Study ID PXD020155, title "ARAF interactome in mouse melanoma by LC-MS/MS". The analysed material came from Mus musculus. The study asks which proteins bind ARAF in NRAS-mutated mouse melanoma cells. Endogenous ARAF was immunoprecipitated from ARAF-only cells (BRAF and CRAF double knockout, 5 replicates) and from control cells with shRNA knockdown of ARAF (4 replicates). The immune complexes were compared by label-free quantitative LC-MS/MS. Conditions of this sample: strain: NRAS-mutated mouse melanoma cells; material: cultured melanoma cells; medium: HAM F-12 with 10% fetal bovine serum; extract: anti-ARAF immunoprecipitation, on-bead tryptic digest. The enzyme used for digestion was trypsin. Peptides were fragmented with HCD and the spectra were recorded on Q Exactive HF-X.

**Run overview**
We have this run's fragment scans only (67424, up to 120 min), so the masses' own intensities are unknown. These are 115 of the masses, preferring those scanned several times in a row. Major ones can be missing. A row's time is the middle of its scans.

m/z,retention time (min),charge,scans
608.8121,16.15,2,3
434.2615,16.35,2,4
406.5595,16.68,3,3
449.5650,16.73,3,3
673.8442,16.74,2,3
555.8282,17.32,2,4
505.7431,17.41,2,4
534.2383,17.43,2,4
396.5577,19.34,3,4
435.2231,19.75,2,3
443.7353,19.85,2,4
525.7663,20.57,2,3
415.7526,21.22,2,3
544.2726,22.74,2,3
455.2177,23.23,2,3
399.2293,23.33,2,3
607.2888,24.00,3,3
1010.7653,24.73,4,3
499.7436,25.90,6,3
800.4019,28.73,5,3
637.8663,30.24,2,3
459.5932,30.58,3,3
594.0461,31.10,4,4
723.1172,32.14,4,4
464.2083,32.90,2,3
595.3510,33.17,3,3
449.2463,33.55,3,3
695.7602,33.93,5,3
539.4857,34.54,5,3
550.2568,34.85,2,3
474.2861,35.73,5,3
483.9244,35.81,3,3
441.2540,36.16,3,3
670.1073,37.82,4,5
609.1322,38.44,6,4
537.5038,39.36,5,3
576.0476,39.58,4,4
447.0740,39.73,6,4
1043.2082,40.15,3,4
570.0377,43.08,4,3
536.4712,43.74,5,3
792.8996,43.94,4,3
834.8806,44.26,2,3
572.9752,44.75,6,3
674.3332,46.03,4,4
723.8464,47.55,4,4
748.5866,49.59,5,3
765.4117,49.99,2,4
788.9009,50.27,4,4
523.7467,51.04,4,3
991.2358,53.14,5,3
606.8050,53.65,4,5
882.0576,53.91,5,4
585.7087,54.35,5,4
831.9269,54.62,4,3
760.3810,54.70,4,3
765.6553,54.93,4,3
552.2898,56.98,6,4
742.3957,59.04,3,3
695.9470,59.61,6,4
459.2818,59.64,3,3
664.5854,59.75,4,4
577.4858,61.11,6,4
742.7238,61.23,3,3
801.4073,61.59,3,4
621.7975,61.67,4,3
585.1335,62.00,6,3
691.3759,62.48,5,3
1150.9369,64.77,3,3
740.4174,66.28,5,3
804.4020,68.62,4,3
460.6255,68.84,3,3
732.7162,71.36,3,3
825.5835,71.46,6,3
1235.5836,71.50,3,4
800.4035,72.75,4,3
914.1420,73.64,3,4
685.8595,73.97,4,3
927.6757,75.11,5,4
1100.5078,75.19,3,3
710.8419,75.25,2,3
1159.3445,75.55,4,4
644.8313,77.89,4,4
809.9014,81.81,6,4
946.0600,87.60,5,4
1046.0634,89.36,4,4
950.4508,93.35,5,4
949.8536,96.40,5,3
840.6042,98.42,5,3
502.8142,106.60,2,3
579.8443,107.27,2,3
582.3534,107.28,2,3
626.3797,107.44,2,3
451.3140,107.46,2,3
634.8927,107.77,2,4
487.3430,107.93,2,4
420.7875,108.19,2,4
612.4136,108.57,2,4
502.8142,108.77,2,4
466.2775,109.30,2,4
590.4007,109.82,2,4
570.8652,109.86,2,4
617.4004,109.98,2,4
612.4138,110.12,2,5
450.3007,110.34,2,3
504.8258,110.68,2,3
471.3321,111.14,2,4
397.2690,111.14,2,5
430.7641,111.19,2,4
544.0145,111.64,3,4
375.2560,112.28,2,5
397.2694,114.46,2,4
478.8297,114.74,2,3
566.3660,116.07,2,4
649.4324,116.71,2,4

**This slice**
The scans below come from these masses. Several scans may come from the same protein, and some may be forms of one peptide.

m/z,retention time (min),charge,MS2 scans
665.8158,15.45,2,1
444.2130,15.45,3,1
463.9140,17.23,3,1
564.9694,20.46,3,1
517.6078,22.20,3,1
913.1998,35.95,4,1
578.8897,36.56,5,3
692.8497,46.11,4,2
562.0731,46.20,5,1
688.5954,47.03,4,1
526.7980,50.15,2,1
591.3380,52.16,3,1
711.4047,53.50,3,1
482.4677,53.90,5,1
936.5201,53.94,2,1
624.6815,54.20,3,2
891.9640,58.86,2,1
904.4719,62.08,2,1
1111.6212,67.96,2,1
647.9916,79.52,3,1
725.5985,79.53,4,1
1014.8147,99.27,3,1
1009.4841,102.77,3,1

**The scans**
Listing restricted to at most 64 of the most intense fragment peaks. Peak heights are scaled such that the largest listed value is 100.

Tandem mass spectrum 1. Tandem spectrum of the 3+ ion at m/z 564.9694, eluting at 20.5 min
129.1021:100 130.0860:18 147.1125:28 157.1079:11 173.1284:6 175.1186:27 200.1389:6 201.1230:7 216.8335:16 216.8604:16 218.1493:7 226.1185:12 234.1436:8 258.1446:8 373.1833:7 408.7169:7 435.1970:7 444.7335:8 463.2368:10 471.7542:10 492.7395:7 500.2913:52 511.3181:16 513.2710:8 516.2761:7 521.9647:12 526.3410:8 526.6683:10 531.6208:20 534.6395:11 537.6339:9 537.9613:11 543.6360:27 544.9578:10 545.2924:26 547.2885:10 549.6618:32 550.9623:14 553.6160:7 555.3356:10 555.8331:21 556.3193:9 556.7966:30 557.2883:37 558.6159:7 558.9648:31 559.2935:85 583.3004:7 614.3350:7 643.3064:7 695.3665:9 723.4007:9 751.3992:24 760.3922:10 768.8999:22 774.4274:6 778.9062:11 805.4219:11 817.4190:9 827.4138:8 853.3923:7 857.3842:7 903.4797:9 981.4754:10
Sequence: RFGGPVHHQAQRFR (99%)
Explained peaks: 175.1186 -> y1, 471.7542 -> y7(2+), 695.3665 -> y12(2+), 768.8999 -> y13(2+), 614.3350 -> b6, 751.3992 -> b7, 444.7335 -> b8(2+), 157.1079 -> y1-H2O, 463.2368 -> y7-NH3(2+), 760.3922 -> y13-NH3(2+), 723.4007 -> a7, 558.9648 -> p-H2O(3+), 559.2935 -> p-NH3(3+)

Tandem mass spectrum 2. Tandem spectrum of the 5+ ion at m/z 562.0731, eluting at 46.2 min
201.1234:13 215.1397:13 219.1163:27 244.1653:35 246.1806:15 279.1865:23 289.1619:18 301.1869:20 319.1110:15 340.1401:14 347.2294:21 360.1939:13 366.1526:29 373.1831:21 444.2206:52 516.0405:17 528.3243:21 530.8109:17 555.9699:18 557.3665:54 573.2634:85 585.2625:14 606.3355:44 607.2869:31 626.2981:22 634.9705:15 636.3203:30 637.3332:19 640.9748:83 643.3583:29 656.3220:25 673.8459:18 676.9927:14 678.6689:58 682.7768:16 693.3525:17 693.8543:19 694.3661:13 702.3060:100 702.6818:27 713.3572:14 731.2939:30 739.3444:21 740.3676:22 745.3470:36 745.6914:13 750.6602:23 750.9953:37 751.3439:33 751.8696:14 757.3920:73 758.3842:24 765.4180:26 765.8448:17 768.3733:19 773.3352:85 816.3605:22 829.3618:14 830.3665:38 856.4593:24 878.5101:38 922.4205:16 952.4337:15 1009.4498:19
Sequence: RSEAEEAITSFNGHKPPGSSEPITVK with a calcium ion in place of two protons (+37.947 Da) (unlocalised) (40%)
Explained peaks: 246.1806 -> y2, 347.2294 -> y3, 557.3665 -> y5, 279.1865 -> y5(2+), 607.2869 -> y17(3+), 640.9748 -> y18(3+), 678.6689 -> y19(3+), 373.1831 -> b3, 444.2206 -> b4, 573.2634 -> b5, 702.3060 -> b6, 773.3352 -> b7, 750.6602 -> b21(3+), 745.3470 -> a7, 750.9953 -> b21(3+) 13C

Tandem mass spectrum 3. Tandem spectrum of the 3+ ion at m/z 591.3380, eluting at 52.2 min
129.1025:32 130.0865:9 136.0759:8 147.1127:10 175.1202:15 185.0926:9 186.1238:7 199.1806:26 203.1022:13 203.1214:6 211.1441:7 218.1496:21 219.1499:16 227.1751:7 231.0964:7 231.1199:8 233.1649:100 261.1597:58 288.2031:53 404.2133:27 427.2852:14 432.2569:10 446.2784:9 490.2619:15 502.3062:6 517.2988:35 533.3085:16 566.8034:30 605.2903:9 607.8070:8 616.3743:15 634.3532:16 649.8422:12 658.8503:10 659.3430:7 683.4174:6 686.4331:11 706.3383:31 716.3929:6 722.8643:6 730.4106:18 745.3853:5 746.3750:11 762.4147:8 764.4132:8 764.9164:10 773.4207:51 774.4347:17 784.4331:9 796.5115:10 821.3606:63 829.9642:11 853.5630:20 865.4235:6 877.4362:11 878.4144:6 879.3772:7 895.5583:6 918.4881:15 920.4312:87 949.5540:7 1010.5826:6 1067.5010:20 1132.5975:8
Sequence: IINSRVLVDQTTGLSR (99%)
Explained peaks: 175.1202 -> y1, 432.2569 -> y4, 533.3085 -> y5, 634.3532 -> y6, 762.4147 -> y7, 877.4362 -> y8, 716.3929 -> y13(2+), 773.4207 -> y14(2+), 829.9642 -> y15(2+), 227.1751 -> b2, 683.4174 -> b6, 796.5115 -> b7, 895.5583 -> b8, 1010.5826 -> b9, 745.3853 -> y7-NH3, 764.4132 -> y14-H2O(2+), 764.9164 -> y14-NH3(2+), 199.1806 -> a2

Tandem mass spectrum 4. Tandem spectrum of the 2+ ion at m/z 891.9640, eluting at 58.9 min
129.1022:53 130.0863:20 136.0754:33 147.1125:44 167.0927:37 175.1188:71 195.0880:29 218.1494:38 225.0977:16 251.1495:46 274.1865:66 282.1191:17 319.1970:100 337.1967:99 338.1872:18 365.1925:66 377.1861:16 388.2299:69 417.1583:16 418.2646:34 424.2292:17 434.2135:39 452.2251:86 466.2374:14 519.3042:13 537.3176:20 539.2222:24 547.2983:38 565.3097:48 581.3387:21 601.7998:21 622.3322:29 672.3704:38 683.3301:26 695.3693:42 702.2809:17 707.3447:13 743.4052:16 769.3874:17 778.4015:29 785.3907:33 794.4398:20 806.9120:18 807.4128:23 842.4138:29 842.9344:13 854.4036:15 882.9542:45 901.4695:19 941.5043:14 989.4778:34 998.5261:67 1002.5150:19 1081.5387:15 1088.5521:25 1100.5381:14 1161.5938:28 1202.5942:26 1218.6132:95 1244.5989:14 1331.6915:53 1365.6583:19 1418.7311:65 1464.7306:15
Sequence: VAGHSLGYGFVNYVTAK (99%)
Explained peaks: 147.1125 -> y1, 218.1494 -> y2, 319.1970 -> y3, 418.2646 -> y4, 695.3693 -> y6, 794.4398 -> y7, 941.5043 -> y8, 998.5261 -> y9, 1161.5938 -> y10, 1218.6132 -> y11, 1331.6915 -> y12, 1418.7311 -> y13, 778.4015 -> y14(2+), 806.9120 -> y15(2+), 365.1925 -> b4, 452.2251 -> b5, 565.3097 -> b6, 622.3322 -> b7, 785.3907 -> b8, 842.4138 -> b9, 989.4778 -> b10, 1088.5521 -> b11, 1202.5942 -> b12, 601.7998 -> b12(2+), 1365.6583 -> b13, 683.3301 -> b13(2+), 1464.7306 -> b14, 129.1022 -> y1-H2O, 130.0863 -> y1-NH3, 769.3874 -> y14-H2O(2+), 434.2135 -> b5-H2O, 547.2983 -> b6-H2O, 337.1967 -> a4, 424.2292 -> a5, 537.3176 -> a6, 882.9542 -> p-H2O(2+), 167.0927 -> internal-GH-CO, 195.0880 -> internal-GH, 225.0977 -> internal-HS, 282.1191 -> internal-GHS, 136.0754 -> imm Y, 807.4128 -> y15(2+) 13C

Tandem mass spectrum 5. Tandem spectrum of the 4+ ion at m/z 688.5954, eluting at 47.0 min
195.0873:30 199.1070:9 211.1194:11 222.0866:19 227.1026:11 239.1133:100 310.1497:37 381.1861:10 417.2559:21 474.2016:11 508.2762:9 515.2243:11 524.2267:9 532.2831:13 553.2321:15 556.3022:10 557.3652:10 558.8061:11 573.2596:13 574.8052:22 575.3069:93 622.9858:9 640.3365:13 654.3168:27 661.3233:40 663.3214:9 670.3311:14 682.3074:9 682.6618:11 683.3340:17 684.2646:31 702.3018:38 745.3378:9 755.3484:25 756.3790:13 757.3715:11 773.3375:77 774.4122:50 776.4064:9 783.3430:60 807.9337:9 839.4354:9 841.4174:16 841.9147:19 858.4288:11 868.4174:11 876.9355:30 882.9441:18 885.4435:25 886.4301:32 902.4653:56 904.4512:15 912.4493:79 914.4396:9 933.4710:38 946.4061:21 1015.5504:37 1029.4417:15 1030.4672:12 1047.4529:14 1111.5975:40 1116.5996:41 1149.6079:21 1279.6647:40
Sequence: RSEAEEAITSFN(-17.03)GHKPPGSSEPITVK (25%)
Explained peaks: 557.3652 -> y5, 1111.5975 -> y11, 556.3022 -> y11(2+), 839.4354 -> y16(2+), 882.9441 -> y17(2+), 933.4710 -> y18(2+), 573.2596 -> b5, 702.3018 -> b6, 773.3375 -> b7, 886.4301 -> b8, 757.3715 -> y15-NH3(2+), 868.4174 -> b8-H2O, 858.4288 -> a8

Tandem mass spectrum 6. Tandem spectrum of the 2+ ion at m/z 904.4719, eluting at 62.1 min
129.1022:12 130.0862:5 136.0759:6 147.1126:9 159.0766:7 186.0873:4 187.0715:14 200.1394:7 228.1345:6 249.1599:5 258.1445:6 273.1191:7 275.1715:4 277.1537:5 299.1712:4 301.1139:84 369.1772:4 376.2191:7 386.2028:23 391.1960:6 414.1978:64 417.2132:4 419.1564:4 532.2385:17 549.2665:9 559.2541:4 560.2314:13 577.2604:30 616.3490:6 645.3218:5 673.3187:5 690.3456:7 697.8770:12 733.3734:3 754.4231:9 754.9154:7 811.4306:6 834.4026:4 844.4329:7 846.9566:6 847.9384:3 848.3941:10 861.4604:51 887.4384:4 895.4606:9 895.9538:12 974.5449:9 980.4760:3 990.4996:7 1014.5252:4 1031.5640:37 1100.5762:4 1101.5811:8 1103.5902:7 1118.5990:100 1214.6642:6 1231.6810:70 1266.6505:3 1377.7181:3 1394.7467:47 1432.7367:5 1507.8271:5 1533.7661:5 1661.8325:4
Sequence: DANLYISGLPRTMTQK (99%)
Explained peaks: 147.1126 -> y1, 275.1715 -> y2, 376.2191 -> y3, 861.4604 -> y7, 974.5449 -> y8, 1031.5640 -> y9, 1118.5990 -> y10, 1231.6810 -> y11, 616.3490 -> y11(2+), 1394.7467 -> y12, 697.8770 -> y12(2+), 1507.8271 -> y13, 754.4231 -> y13(2+), 846.9566 -> y15(2+), 187.0715 -> b2, 301.1139 -> b3, 414.1978 -> b4, 577.2604 -> b5, 690.3456 -> b6, 834.4026 -> b8, 1432.7367 -> b13, 1533.7661 -> b14, 1661.8325 -> b15, 129.1022 -> y1-H2O, 130.0862 -> y1-NH3, 258.1445 -> y2-NH3, 844.4329 -> y7-NH3, 1101.5811 -> y10-NH3, 1214.6642 -> y11-NH3, 1377.7181 -> y12-NH3, 559.2541 -> b5-H2O, 560.2314 -> b5-NH3, 673.3187 -> b6-NH3, 159.0766 -> a2, 273.1191 -> a3, 386.2028 -> a4, 549.2665 -> a5, 895.4606 -> p-H2O(2+), 895.9538 -> p-NH3(2+), 186.0873 -> internal-AN, 200.1394 -> internal-NL-CO, 228.1345 -> internal-NL, 249.1599 -> internal-LY-CO, 277.1537 -> internal-LY, 299.1712 -> internal-ANL, 391.1960 -> internal-NLY, 136.0759 -> imm Y

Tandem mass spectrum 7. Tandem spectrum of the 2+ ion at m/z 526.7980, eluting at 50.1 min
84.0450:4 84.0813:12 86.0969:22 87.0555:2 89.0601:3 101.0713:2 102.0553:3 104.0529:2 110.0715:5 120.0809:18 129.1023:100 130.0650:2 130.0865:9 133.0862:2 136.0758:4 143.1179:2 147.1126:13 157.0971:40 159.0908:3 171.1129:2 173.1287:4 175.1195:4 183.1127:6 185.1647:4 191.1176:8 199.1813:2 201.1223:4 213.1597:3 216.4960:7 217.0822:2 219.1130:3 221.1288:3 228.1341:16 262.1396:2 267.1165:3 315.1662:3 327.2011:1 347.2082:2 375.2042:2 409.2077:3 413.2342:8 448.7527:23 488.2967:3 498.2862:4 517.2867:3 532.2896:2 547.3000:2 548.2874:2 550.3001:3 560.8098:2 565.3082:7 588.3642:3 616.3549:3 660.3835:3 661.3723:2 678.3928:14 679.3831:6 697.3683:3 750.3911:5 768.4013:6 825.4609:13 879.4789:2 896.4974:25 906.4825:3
Sequence: GVAFIRFDK (99%)
Explained peaks: 147.1126 -> y1, 262.1396 -> y2, 409.2077 -> y3, 565.3082 -> y4, 678.3928 -> y5, 825.4609 -> y6, 413.2342 -> y6(2+), 896.4974 -> y7, 448.7527 -> y7(2+), 498.2862 -> y8(2+), 157.0971 -> b2, 228.1341 -> b3, 375.2042 -> b4, 906.4825 -> b8, 130.0865 -> y1-NH3, 547.3000 -> y4-H2O, 548.2874 -> y4-NH3, 660.3835 -> y5-H2O, 661.3723 -> y5-NH3, 879.4789 -> y7-NH3, 129.1023 -> a2, 347.2082 -> a4, 143.1179 -> internal-VA-CO, 171.1129 -> internal-VA, 191.1176 -> internal-AF-CO, 219.1130 -> internal-AF, 488.2967 -> internal-AFIR, 532.2896 -> internal-IRFD, 84.0813 -> imm K-NH3, 86.0969 -> imm L/I, 120.0809 -> imm F

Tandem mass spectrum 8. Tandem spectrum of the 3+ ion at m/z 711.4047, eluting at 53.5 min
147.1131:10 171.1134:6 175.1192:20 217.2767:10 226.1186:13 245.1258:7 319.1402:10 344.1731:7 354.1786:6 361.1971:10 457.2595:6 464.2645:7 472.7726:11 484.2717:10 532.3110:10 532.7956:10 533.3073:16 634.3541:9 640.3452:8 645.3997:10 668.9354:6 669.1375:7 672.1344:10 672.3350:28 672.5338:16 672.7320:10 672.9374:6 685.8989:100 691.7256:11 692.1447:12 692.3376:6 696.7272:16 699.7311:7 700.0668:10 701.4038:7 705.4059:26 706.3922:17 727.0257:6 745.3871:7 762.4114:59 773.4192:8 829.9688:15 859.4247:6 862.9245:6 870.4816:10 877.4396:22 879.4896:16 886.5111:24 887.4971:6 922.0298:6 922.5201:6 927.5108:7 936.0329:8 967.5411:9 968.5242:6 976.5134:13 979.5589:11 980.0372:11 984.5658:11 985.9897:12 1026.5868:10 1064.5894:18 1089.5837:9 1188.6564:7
Against scan 3, this peptide measures about 360.20 Da heavier. Recurring here: that scan's y1, y5, y6, y7, y8, y14(2+) and y15(2+).
Sequence: FGRIINSRVLVDQTTGLSR (99%)
Explained peaks: 175.1192 -> y1, 533.3073 -> y5, 634.3541 -> y6, 762.4114 -> y7, 877.4396 -> y8, 976.5134 -> y9, 1089.5837 -> y10, 1188.6564 -> y11, 773.4192 -> y14(2+), 829.9688 -> y15(2+), 886.5111 -> y16(2+), 361.1971 -> b3, 701.4038 -> b6, 472.7726 -> b8(2+), 685.8989 -> b12(2+), 879.4896 -> b16(2+), 936.0329 -> b17(2+), 979.5589 -> b18(2+), 245.1258 -> y2-NH3, 745.3871 -> y7-NH3, 859.4247 -> y8-H2O, 984.5658 -> y18-NH3(2+), 344.1731 -> b3-NH3, 457.2595 -> b4-NH3, 927.5108 -> b8-NH3, 464.2645 -> b8-NH3(2+), 1026.5868 -> b9-NH3, 870.4816 -> b16-H2O(2+), 705.4059 -> p-H2O(3+), 171.1134 -> internal-GL

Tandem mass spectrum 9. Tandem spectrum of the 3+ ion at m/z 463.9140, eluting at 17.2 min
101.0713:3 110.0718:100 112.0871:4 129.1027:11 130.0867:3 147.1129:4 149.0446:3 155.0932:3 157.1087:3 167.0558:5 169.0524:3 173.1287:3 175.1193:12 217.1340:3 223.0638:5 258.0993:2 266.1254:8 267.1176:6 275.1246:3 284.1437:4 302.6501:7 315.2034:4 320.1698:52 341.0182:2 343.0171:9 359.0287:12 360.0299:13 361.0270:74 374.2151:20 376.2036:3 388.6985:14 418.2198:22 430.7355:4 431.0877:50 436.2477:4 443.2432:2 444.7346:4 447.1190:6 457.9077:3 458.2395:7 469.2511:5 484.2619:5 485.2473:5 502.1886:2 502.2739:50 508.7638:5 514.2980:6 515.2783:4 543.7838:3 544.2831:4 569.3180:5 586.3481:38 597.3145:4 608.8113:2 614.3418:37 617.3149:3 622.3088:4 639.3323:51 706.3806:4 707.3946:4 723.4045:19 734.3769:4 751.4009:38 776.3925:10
Against scan 1, the neutral mass is about 303.17 Da lighter. The peaks in common include that scan's b6, b7, b8(2+) and y1. Shifted by that mass, divided by the ion's charge: that scan's y7(2+) to 320.1698 (y5(2+) here), y12(2+) to 543.7838 (y10(2+) here), y13(2+) to 617.3149 (y11(2+) here).
Sequence: RFGGPVHHQAQR (99%)
Explained peaks: 175.1193 -> y1, 374.2151 -> y3, 502.2739 -> y4, 639.3323 -> y5, 320.1698 -> y5(2+), 776.3925 -> y6, 388.6985 -> y6(2+), 543.7838 -> y10(2+), 617.3149 -> y11(2+), 418.2198 -> b4, 515.2783 -> b5, 614.3418 -> b6, 751.4009 -> b7, 376.2036 -> b7(2+), 444.7346 -> b8(2+), 508.7638 -> b9(2+), 544.2831 -> b10(2+), 157.1087 -> y1-H2O, 484.2619 -> y4-H2O, 485.2473 -> y4-NH3, 622.3088 -> y5-NH3, 597.3145 -> b6-NH3, 734.3769 -> b7-NH3, 586.3481 -> a6, 723.4045 -> a7, 457.9077 -> p-H2O(3+), 458.2395 -> p-NH3(3+), 266.1254 -> internal-HQ, 275.1246 -> internal-HH, 101.0713 -> imm Q, 110.0718 -> imm H, 112.0871 -> imm R-NH3

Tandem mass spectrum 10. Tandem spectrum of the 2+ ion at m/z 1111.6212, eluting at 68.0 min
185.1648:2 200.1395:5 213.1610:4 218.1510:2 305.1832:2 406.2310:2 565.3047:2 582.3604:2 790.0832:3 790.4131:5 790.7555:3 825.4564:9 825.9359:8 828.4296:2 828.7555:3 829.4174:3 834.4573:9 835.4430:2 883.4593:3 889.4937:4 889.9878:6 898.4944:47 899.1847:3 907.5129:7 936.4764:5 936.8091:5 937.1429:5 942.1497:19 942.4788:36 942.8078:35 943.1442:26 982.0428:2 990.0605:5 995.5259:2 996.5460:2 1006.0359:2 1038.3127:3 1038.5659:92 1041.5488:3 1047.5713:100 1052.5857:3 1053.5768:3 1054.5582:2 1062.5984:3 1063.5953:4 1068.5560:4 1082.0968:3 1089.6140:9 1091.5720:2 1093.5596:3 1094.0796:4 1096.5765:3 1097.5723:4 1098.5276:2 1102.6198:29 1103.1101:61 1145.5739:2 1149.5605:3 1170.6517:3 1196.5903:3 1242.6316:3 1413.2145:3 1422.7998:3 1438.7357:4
Sequence: VLVDQTTGLSRGVAFIRFDK (90%)
Explained peaks: 565.3047 -> y4, 825.4564 -> y6, 1052.5857 -> y9, 834.4573 -> y15(2+), 898.4944 -> y16(2+), 213.1610 -> b2, 1170.6517 -> b11, 907.5129 -> b17(2+), 1038.5659 -> b19(2+), 825.9359 -> y15-NH3(2+), 889.4937 -> y16-H2O(2+), 889.9878 -> y16-NH3(2+), 1053.5768 -> y19-NH3(2+), 996.5460 -> b10-H2O, 185.1648 -> a2, 1102.6198 -> p-H2O(2+), 1103.1101 -> p-NH3(2+)

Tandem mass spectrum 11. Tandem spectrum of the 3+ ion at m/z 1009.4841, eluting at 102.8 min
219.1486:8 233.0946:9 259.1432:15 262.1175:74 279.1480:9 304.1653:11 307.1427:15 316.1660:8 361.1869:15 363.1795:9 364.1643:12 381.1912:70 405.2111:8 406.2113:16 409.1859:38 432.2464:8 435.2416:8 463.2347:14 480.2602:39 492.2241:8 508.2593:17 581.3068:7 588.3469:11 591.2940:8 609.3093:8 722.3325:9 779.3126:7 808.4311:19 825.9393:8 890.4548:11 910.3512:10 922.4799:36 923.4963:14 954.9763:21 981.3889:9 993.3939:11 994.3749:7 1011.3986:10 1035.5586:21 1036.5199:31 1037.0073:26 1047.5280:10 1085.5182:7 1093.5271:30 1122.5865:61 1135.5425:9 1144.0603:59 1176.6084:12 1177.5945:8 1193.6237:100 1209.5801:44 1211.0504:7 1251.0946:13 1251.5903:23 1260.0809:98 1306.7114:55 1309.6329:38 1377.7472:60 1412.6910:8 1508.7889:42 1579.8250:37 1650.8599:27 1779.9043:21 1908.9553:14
Sequence: GFGFVTMTNYEEAAMAIASLNGYRLGDK (99%)
Explained peaks: 432.2464 -> y4, 588.3469 -> y5, 808.4311 -> y7, 922.4799 -> y8, 1035.5586 -> y9, 1122.5865 -> y10, 1193.6237 -> y11, 1306.7114 -> y12, 1377.7472 -> y13, 1508.7889 -> y14, 1579.8250 -> y15, 1650.8599 -> y16, 825.9393 -> y16(2+), 1779.9043 -> y17, 890.4548 -> y17(2+), 1908.9553 -> y18, 954.9763 -> y18(2+), 1036.5199 -> y19(2+), 1093.5271 -> y20(2+), 1144.0603 -> y21(2+), 1209.5801 -> y22(2+), 1260.0809 -> y23(2+), 1309.6329 -> y24(2+), 262.1175 -> b3, 409.1859 -> b4, 508.2593 -> b5, 609.3093 -> b6, 1176.6084 -> y11-NH3, 1135.5425 -> y21-NH3(2+), 1251.0946 -> y23-H2O(2+), 1251.5903 -> y23-NH3(2+), 591.2940 -> b6-H2O, 722.3325 -> b7-H2O, 381.1912 -> a4, 480.2602 -> a5, 581.3068 -> a6, 233.0946 -> internal-TM, 304.1653 -> internal-GFV, 405.2111 -> internal-GFVT

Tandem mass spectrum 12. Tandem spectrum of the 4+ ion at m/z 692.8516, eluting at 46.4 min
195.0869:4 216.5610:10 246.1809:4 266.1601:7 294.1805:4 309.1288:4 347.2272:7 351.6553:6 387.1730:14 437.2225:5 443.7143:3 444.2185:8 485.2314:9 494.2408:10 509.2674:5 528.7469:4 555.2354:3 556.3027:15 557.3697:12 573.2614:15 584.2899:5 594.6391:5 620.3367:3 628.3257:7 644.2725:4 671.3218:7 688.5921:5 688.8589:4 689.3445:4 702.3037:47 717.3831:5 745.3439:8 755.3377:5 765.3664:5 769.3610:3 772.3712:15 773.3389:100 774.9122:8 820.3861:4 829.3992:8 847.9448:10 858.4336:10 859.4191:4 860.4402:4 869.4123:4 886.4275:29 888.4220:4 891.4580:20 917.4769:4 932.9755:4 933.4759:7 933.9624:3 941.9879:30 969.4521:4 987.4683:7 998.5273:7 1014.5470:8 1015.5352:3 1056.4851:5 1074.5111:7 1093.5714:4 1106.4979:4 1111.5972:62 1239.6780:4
Sequence: RSEAEEAITSFNGHKPPGSSEPITVK (99%)
Explained peaks: 246.1809 -> y2, 347.2272 -> y3, 557.3697 -> y5, 917.4769 -> y9, 1014.5470 -> y10, 1111.5972 -> y11, 556.3027 -> y11(2+), 1239.6780 -> y12, 717.3831 -> y14(2+), 847.9448 -> y16(2+), 891.4580 -> y17(2+), 594.6391 -> y17(3+), 941.9879 -> y18(2+), 628.3257 -> y18(3+), 998.5273 -> y19(2+), 444.2185 -> b4, 573.2614 -> b5, 702.3037 -> b6, 351.6553 -> b6(2+), 773.3389 -> b7, 387.1730 -> b7(2+), 886.4275 -> b8, 443.7143 -> b8(2+), 987.4683 -> b9, 494.2408 -> b9(2+), 1074.5111 -> b10, 829.3992 -> b15(2+), 1106.4979 -> b21(2+), 1093.5714 -> y11-H2O, 932.9755 -> y18-H2O(2+), 933.4759 -> y18-NH3(2+), 755.3377 -> b7-H2O, 869.4123 -> b8-NH3, 969.4521 -> b9-H2O, 485.2314 -> b9-H2O(2+), 1056.4851 -> b10-H2O, 528.7469 -> b10-H2O(2+), 820.3861 -> b15-H2O(2+), 745.3439 -> a7, 858.4336 -> a8, 688.5921 -> p-NH3(4+), 195.0869 -> internal-GH, 266.1601 -> internal-HK, 309.1288 -> internal-NGH, 437.2225 -> internal-NGHK, 555.2354 -> internal-PPGSSE

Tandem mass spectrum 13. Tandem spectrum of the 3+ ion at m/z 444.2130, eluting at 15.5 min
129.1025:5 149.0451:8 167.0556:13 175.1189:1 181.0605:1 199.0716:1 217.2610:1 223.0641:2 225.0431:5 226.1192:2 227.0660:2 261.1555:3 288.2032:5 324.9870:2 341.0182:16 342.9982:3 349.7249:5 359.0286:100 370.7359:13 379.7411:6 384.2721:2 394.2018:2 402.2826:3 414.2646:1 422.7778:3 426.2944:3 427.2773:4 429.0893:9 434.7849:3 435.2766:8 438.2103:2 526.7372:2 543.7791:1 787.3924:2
Sequence: EDGNKPGKEDNK (90%)
Explained peaks: 261.1555 -> y2, 787.3924 -> y7, 394.2018 -> y7(2+), 543.7791 -> y10(2+), 129.1025 -> y1-H2O, 227.0660 -> b2-H2O, 526.7372 -> b10-H2O(2+), 438.2103 -> p-H2O(3+)

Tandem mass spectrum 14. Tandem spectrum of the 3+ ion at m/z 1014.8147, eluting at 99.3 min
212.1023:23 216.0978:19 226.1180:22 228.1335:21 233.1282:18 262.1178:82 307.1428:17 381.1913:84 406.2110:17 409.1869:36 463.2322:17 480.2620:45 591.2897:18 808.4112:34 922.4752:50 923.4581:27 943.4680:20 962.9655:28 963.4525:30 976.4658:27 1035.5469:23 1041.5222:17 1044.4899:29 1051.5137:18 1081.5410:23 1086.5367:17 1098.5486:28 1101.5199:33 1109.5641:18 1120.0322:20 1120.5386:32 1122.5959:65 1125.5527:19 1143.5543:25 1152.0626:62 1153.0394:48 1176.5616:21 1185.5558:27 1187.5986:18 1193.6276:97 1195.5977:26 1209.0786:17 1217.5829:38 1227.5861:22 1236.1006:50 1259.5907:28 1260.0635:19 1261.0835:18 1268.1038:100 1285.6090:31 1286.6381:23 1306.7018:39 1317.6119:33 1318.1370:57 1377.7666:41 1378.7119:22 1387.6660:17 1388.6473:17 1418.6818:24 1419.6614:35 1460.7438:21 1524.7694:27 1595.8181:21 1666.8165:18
Against scan 11, the neutral mass is about 15.99 Da heavier. Shared peaks include that scan's b3, b4, y8, y9, y10, y11, y12 and y13. Shifted by that mass, divided by the ion's charge: that scan's y14 to 1524.7694, y15 to 1595.8181, y18(2+) to 962.9655, y20(2+) to 1101.5199, y21(2+) to 1152.0626.
Sequence: GFGFVTMTNYEEAAM(+15.99)AIASLNGYRLGDK (99%)
Explained peaks: 922.4752 -> y8, 1035.5469 -> y9, 1122.5959 -> y10, 1193.6276 -> y11, 1306.7018 -> y12, 1377.7666 -> y13, 1524.7694 -> y14, 1595.8181 -> y15, 962.9655 -> y18(2+), 1044.4899 -> y19(2+), 1101.5199 -> y20(2+), 1152.0626 -> y21(2+), 1217.5829 -> y22(2+), 1268.1038 -> y23(2+), 1317.6119 -> y24(2+), 1419.6614 -> y26(2+), 262.1178 -> b3, 409.1869 -> b4, 1143.5543 -> y21-NH3(2+), 1209.0786 -> y22-NH3(2+), 1236.1006 -> y23-CH4SO(2+), 1259.5907 -> y23-NH3(2+), 1387.6660 -> y26-CH4SO(2+), 591.2897 -> b6-H2O, 381.1913 -> a4, 216.0978 -> internal-TN, 228.1335 -> internal-LN

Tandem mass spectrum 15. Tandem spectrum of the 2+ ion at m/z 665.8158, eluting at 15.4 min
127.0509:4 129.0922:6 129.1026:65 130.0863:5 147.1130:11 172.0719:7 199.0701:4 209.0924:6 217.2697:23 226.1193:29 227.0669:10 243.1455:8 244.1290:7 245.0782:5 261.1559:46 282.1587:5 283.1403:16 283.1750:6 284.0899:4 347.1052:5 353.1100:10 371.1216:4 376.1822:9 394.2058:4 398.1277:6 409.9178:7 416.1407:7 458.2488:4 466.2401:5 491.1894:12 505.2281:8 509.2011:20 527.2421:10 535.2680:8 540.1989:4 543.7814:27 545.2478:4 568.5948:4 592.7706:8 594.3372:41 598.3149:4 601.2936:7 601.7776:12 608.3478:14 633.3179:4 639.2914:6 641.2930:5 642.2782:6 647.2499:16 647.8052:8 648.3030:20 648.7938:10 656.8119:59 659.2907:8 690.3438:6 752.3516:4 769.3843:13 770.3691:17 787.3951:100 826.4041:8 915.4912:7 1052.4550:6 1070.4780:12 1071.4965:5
The same neutral mass as scan 13, in a different charge state and at about the same time. Recurring here: that scan's y2, y7, y7(2+) and y10(2+).
Sequence: EDGNKPGKEDNK (99%)
Explained peaks: 147.1130 -> y1, 261.1559 -> y2, 376.1822 -> y3, 505.2281 -> y4, 633.3179 -> y5, 690.3438 -> y6, 787.3951 -> y7, 394.2058 -> y7(2+), 915.4912 -> y8, 458.2488 -> y8(2+), 543.7814 -> y10(2+), 601.2936 -> y11(2+), 245.0782 -> b2, 416.1407 -> b4, 641.2930 -> b6, 826.4041 -> b8, 1070.4780 -> b10, 592.7706 -> b11(2+), 129.1026 -> y1-H2O, 130.0863 -> y1-NH3, 243.1455 -> y2-H2O, 244.1290 -> y2-NH3, 769.3843 -> y7-H2O, 770.3691 -> y7-NH3, 535.2680 -> y10-NH3(2+), 227.0669 -> b2-H2O, 284.0899 -> b3-H2O, 398.1277 -> b4-H2O, 1052.4550 -> b10-H2O, 656.8119 -> p-H2O(2+), 172.0719 -> internal-GN, 283.1750 -> internal-KPG

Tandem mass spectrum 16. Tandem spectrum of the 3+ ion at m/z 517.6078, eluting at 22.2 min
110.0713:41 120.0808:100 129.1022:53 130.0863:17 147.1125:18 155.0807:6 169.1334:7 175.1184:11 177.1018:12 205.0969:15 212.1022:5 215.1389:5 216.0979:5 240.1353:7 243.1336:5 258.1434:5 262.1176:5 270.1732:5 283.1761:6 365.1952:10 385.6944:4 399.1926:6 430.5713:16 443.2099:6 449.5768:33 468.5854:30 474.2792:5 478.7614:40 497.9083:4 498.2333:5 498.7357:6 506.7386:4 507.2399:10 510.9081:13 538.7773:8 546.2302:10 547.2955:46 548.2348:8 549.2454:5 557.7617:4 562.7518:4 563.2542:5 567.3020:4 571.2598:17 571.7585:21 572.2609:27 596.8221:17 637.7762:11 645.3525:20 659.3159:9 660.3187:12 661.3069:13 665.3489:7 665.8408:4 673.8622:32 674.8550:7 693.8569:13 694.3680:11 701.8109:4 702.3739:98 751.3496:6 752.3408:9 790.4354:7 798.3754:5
Sequence: FGGPVHHQAQR(+14.02)FR (80%)
Explained peaks: 175.1184 -> y1, 478.7614 -> y7(2+), 547.2955 -> y8(2+), 596.8221 -> y9(2+), 645.3525 -> y10(2+), 430.5713 -> y10(3+), 673.8622 -> y11(2+), 449.5768 -> y11(3+), 702.3739 -> y12(2+), 468.5854 -> y12(3+), 205.0969 -> b2, 262.1176 -> b3, 538.7773 -> y8-NH3(2+), 665.3489 -> y11-NH3(2+), 693.8569 -> y12-NH3(2+), 177.1018 -> a2, 155.0807 -> internal-GP, 212.1022 -> internal-GGP, 110.0713 -> imm H, 120.0808 -> imm F

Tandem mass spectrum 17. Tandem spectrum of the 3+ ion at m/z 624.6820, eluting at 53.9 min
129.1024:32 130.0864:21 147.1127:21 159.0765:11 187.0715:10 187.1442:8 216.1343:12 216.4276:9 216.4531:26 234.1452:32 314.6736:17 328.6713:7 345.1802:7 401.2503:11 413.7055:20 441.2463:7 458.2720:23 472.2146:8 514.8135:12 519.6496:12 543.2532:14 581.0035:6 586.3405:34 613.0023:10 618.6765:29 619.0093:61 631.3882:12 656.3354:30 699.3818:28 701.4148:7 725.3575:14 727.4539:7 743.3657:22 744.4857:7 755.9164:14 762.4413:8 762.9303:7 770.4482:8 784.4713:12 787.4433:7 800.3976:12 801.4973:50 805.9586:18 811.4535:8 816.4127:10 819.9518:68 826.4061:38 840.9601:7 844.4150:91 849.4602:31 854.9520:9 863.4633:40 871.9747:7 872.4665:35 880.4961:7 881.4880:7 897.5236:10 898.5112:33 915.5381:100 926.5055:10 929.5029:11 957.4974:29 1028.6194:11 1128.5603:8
Sequence: DAERAISTLNGLRLQSK (99%)
Explained peaks: 147.1127 -> y1, 234.1452 -> y2, 631.3882 -> y5, 801.4973 -> y7, 401.2503 -> y7(2+), 915.5381 -> y8, 458.2720 -> y8(2+), 1028.6194 -> y9, 514.8135 -> y9(2+), 586.3405 -> y16(3+), 187.0715 -> b2, 472.2146 -> b4, 543.2532 -> b5, 656.3354 -> b6, 328.6713 -> b6(2+), 743.3657 -> b7, 844.4150 -> b8, 957.4974 -> b9, 1128.5603 -> b11, 699.3818 -> b13(2+), 755.9164 -> b14(2+), 819.9518 -> b15(2+), 863.4633 -> b16(2+), 129.1024 -> y1-H2O, 130.0864 -> y1-NH3, 216.1343 -> y2-H2O, 345.1802 -> y3-NH3, 727.4539 -> y6-NH3, 784.4713 -> y7-NH3, 897.5236 -> y8-H2O, 898.5112 -> y8-NH3, 770.4482 -> y14-NH3(2+), 725.3575 -> b7-H2O, 826.4061 -> b8-H2O, 413.7055 -> b8-H2O(2+), 854.9520 -> b16-NH3(2+), 159.0765 -> a2, 929.5029 -> a9, 618.6765 -> p-H2O(3+), 619.0093 -> p-NH3(3+)

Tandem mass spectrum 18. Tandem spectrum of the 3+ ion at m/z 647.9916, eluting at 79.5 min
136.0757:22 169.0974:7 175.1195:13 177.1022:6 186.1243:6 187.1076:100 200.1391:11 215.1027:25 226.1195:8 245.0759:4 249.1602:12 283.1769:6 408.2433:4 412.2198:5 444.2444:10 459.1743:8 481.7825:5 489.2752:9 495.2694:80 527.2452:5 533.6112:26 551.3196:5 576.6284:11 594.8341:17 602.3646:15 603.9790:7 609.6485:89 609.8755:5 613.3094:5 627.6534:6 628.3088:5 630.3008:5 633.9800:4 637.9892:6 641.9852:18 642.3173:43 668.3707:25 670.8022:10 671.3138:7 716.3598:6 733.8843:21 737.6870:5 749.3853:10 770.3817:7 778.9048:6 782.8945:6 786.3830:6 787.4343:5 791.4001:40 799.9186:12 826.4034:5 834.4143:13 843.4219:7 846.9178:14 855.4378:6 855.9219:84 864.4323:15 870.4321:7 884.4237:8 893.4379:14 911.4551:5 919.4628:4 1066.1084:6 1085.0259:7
Sequence: DVEDMFSRFGRIINSR (99%)
Explained peaks: 175.1195 -> y1, 489.2752 -> y4, 602.3646 -> y5, 408.2433 -> y7(2+), 481.7825 -> y8(2+), 799.9186 -> y13(2+), 533.6112 -> y13(3+), 864.4323 -> y14(2+), 576.6284 -> y14(3+), 609.6485 -> y15(3+), 215.1027 -> b2, 459.1743 -> b4, 670.8022 -> b11(2+), 884.4237 -> b15(2+), 551.3196 -> y9-NH3(2+), 594.8341 -> y10-NH3(2+), 668.3707 -> y11-NH3(2+), 733.8843 -> y12-NH3(2+), 791.4001 -> y13-NH3(2+), 855.4378 -> y14-H2O(2+), 855.9219 -> y14-NH3(2+), 187.1076 -> a2, 641.9852 -> p-H2O(3+), 642.3173 -> p-NH3(3+), 245.0759 -> internal-ED

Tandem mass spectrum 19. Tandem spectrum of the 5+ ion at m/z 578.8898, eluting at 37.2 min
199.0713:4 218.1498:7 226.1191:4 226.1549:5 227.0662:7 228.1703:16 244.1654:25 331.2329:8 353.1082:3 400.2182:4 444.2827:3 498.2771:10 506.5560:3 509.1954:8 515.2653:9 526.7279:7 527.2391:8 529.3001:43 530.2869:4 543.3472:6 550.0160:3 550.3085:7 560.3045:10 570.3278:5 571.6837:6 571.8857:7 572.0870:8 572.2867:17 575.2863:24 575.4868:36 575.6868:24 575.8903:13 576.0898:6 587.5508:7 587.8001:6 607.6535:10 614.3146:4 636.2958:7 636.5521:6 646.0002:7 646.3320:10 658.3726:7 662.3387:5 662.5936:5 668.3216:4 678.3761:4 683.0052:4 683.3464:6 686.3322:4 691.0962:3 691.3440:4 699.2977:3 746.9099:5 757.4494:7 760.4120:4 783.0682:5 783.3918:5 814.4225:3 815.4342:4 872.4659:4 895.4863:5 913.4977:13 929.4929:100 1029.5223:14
Sequence: EDGN(+0.98)KPGKEDGNGVHVVKPGDTVNDIAK (40%); EDGNKPGKEDGN(+0.98)GVHVVKPGDTVNDIAK (35%)
Explained peaks for the first candidate: 218.1498 -> y2, 331.2329 -> y3, 560.3045 -> y5, 760.4120 -> y7, 1029.5223 -> y10, 515.2653 -> y10(2+), 678.3761 -> y13(2+), 746.9099 -> y14(2+), 498.2771 -> y14(3+), 550.3085 -> y16(3+), 699.2977 -> b7, 227.0662 -> b2-H2O, 575.2863 -> p-H2O(5+), 575.4868 -> p-NH3(5+), 575.6868 -> p-NH3(5+) 13C, 575.8903 -> p-NH3(5+) 13C2, 576.0898 -> p-NH3(5+) 13C3

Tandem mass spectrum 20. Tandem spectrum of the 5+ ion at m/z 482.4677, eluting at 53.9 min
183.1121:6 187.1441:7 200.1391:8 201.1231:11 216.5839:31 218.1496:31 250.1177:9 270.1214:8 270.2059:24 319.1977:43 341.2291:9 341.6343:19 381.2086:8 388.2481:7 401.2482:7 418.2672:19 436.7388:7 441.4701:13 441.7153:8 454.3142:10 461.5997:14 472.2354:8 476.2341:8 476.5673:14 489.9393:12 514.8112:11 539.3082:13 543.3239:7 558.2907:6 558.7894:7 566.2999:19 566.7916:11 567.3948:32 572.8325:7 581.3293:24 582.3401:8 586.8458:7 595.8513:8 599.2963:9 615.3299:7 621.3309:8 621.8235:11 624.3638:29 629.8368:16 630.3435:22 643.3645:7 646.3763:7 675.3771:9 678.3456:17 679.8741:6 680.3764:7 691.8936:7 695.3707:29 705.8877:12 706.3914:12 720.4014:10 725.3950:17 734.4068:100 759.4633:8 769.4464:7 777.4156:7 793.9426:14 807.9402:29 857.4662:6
Relative to scan 4, the neutral mass is about 625.39 Da heavier. The peaks in common include scan 4's y2, y3, y4 and y6.
Sequence: LIRDKVAGHSLGYGFVNYVTAK (99%)
Explained peaks: 218.1496 -> y2, 319.1977 -> y3, 418.2672 -> y4, 581.3293 -> y5, 695.3707 -> y6, 539.3082 -> b10(2+), 595.8513 -> b11(2+), 624.3638 -> b12(2+), 734.4068 -> b14(2+), 489.9393 -> b14(3+), 807.9402 -> b15(2+), 857.4662 -> b16(2+), 200.1391 -> y2-H2O, 201.1231 -> y2-NH3, 678.3456 -> y6-NH3, 777.4156 -> y7-NH3, 586.8458 -> b11-H2O(2+), 725.3950 -> b14-H2O(2+)

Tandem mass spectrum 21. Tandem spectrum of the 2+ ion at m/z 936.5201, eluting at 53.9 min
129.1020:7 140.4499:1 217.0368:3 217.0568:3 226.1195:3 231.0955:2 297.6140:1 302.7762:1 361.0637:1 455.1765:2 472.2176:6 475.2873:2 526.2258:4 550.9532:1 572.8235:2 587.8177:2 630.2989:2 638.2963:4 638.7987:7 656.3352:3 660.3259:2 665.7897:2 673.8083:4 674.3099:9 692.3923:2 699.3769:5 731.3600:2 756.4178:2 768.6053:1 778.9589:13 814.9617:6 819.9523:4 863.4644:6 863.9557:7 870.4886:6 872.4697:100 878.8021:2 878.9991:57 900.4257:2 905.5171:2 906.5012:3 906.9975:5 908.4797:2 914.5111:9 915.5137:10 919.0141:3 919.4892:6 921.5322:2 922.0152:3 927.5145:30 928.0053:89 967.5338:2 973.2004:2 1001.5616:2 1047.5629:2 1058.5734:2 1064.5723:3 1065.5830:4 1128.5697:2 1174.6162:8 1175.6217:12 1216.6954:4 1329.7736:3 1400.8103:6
The same neutral mass as scan 17, at another charge and at about the same time. Shared peaks include that scan's b4, b6, b11, b13(2+), b15(2+) and b16(2+).
Sequence: DAERAISTLNGLRLQSK (99%)
Explained peaks: 475.2873 -> y4, 1216.6954 -> y11, 1329.7736 -> y12, 1400.8103 -> y13, 778.9589 -> y14(2+), 878.9991 -> y16(2+), 472.2176 -> b4, 656.3352 -> b6, 1128.5697 -> b11, 699.3769 -> b13(2+), 819.9523 -> b15(2+), 863.4644 -> b16(2+), 129.1020 -> y1-H2O, 692.3923 -> y13-NH3(2+), 870.4886 -> y16-NH3(2+), 526.2258 -> b5-NH3, 927.5145 -> p-H2O(2+), 928.0053 -> p-NH3(2+)

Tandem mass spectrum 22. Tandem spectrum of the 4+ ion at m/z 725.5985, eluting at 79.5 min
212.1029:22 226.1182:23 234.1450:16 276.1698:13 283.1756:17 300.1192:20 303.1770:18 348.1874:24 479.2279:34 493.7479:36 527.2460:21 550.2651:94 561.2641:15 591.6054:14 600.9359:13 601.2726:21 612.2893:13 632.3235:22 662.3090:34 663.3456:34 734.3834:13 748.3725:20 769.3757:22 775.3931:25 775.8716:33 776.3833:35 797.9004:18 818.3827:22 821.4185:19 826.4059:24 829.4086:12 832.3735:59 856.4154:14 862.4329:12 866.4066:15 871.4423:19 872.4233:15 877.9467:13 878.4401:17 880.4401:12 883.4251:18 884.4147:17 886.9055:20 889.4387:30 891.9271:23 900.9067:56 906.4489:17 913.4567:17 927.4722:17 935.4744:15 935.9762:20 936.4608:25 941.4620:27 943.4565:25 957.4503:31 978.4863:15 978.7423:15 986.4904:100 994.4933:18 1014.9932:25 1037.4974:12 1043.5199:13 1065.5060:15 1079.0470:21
Sequence: FNKEQQNAFYEILHLPNLTEEQR plus a calcium ion in place of two protons (+37.947 Da), site not determined (40%)
Explained peaks: 303.1770 -> y2, 561.2641 -> y4, 662.3090 -> y5, 775.3931 -> y6, 889.4387 -> y7, 986.4904 -> y8, 493.7479 -> y8(2+), 877.9467 -> y14(2+), 832.3735 -> b13(2+), 900.9067 -> b14(2+), 600.9359 -> b14(3+), 957.4503 -> b15(2+), 866.4066 -> b21(3+), 871.4423 -> y7-H2O, 872.4233 -> y7-NH3, 978.4863 -> y16-NH3(2+), 601.2726 -> b14(3+) 13C

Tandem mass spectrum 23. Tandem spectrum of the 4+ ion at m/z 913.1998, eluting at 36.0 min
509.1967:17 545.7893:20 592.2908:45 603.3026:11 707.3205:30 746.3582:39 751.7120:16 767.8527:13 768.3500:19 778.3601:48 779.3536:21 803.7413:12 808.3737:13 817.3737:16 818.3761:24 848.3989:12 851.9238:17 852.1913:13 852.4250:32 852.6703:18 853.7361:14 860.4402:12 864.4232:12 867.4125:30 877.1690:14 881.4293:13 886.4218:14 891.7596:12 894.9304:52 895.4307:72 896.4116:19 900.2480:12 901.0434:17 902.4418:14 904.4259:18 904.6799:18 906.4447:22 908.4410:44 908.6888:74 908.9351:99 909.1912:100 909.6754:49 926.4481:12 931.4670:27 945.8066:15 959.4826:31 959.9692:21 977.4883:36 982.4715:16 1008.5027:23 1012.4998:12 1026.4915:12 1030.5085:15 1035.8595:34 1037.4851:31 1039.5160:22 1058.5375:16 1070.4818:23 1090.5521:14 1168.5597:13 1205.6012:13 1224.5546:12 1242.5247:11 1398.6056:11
Sequence: EDGNKPGKEDGNGVHVVKPGDTVNDIAKAN(+0.98)GTTADK via the M+1 peak (50%)
Explained peaks: 592.2908 -> y6, 707.3205 -> y7, 778.3601 -> y8, 906.4447 -> y9, 977.4883 -> y10, 1090.5521 -> y11, 545.7893 -> y11(2+), 1205.6012 -> y12, 603.3026 -> y12(2+), 894.9304 -> y18(2+), 1008.5027 -> y20(2+), 860.4402 -> y26(3+), 1035.8595 -> y31(3+), 851.9238 -> y34(4+), 1070.4818 -> b10, 767.8527 -> b15(2+), 817.3737 -> b16(2+), 853.7361 -> b25(3+), 959.4826 -> y10-H2O, 886.4218 -> y18-NH3(2+), 808.3737 -> b16-H2O(2+), 908.4410 -> p-H2O(4+), 908.6888 -> p-NH3(4+), 768.3500 -> b15(2+) 13C, 895.4307 -> y18(2+) 13C, 908.9351 -> p-NH3(4+) 13C, 909.1912 -> p-NH3(4+) 13C2

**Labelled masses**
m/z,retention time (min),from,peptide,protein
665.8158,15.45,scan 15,EDGNKPGKEDNK,"spa of Staphylococcus aureus, a contaminant"
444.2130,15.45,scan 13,EDGNKPGKEDNK,"spa of Staphylococcus aureus, a contaminant"
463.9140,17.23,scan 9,RFGGPVHHQAQR,Elavl1
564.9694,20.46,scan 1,RFGGPVHHQAQRFR,Elavl1
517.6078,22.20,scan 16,FGGPVHHQAQR(+14.02)FR (uncertain),"Elavl1, if the peptide is right"
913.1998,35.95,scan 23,EDGNKPGKEDGNGVHVVKPGDTVNDIAKAN(+0.98)GTTADK via the M+1 peak (uncertain),"spa of Staphylococcus aureus, a contaminant, if the peptide is right"
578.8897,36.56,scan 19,EDGN(+0.98)KPGKEDGNGVHVVKPGDTVNDIAK (only a guess),"spa of Staphylococcus aureus, a contaminant, if the peptide is right"
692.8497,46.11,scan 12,RSEAEEAITSFNGHKPPGSSEPITVK,Elavl1
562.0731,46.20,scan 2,"RSEAEEAITSFNGHKPPGSSEPITVK and a calcium ion in place of two protons (+37.947 Da), position not fixed by the fragments (only a guess)","Elavl1, if the peptide is right"
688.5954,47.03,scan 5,RSEAEEAITSFN(-17.03)GHKPPGSSEPITVK (only a guess),"Elavl1, if the peptide is right"
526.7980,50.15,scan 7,GVAFIRFDK,Elavl1
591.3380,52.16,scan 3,IINSRVLVDQTTGLSR,Elavl1
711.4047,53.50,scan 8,FGRIINSRVLVDQTTGLSR,Elavl1
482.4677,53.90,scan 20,LIRDKVAGHSLGYGFVNYVTAK,Elavl1
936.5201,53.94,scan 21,DAERAISTLNGLRLQSK,Elavl1
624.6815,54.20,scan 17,DAERAISTLNGLRLQSK,Elavl1
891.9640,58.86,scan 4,VAGHSLGYGFVNYVTAK,Elavl1
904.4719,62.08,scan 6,DANLYISGLPRTMTQK,Elavl1
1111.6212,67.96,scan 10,VLVDQTTGLSRGVAFIRFDK,Elavl1
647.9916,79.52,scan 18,DVEDMFSRFGRIINSR,Elavl1
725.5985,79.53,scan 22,"FNKEQQNAFYEILHLPNLTEEQR plus a calcium ion in place of two protons (+37.947 Da), site not determined (only a guess)","spa of Staphylococcus aureus, a contaminant, if the peptide is right"
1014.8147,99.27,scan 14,GFGFVTMTNYEEAAM(+15.99)AIASLNGYRLGDK,Elavl1
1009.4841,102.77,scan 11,GFGFVTMTNYEEAAMAIASLNGYRLGDK,Elavl1

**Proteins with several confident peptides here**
- Scans 1, 3, 4, 6, 7, 8, 9, 10, 11, 12, 14, 17, 18, 20 and 21: 13 peptides of ELAV-like protein 1 (Elavl1, P70372). These scans cover residues 51-89, 105-182, 206-219 and 286-313 of its 326 residues. Scans 2, 5 and 16 may belong here too.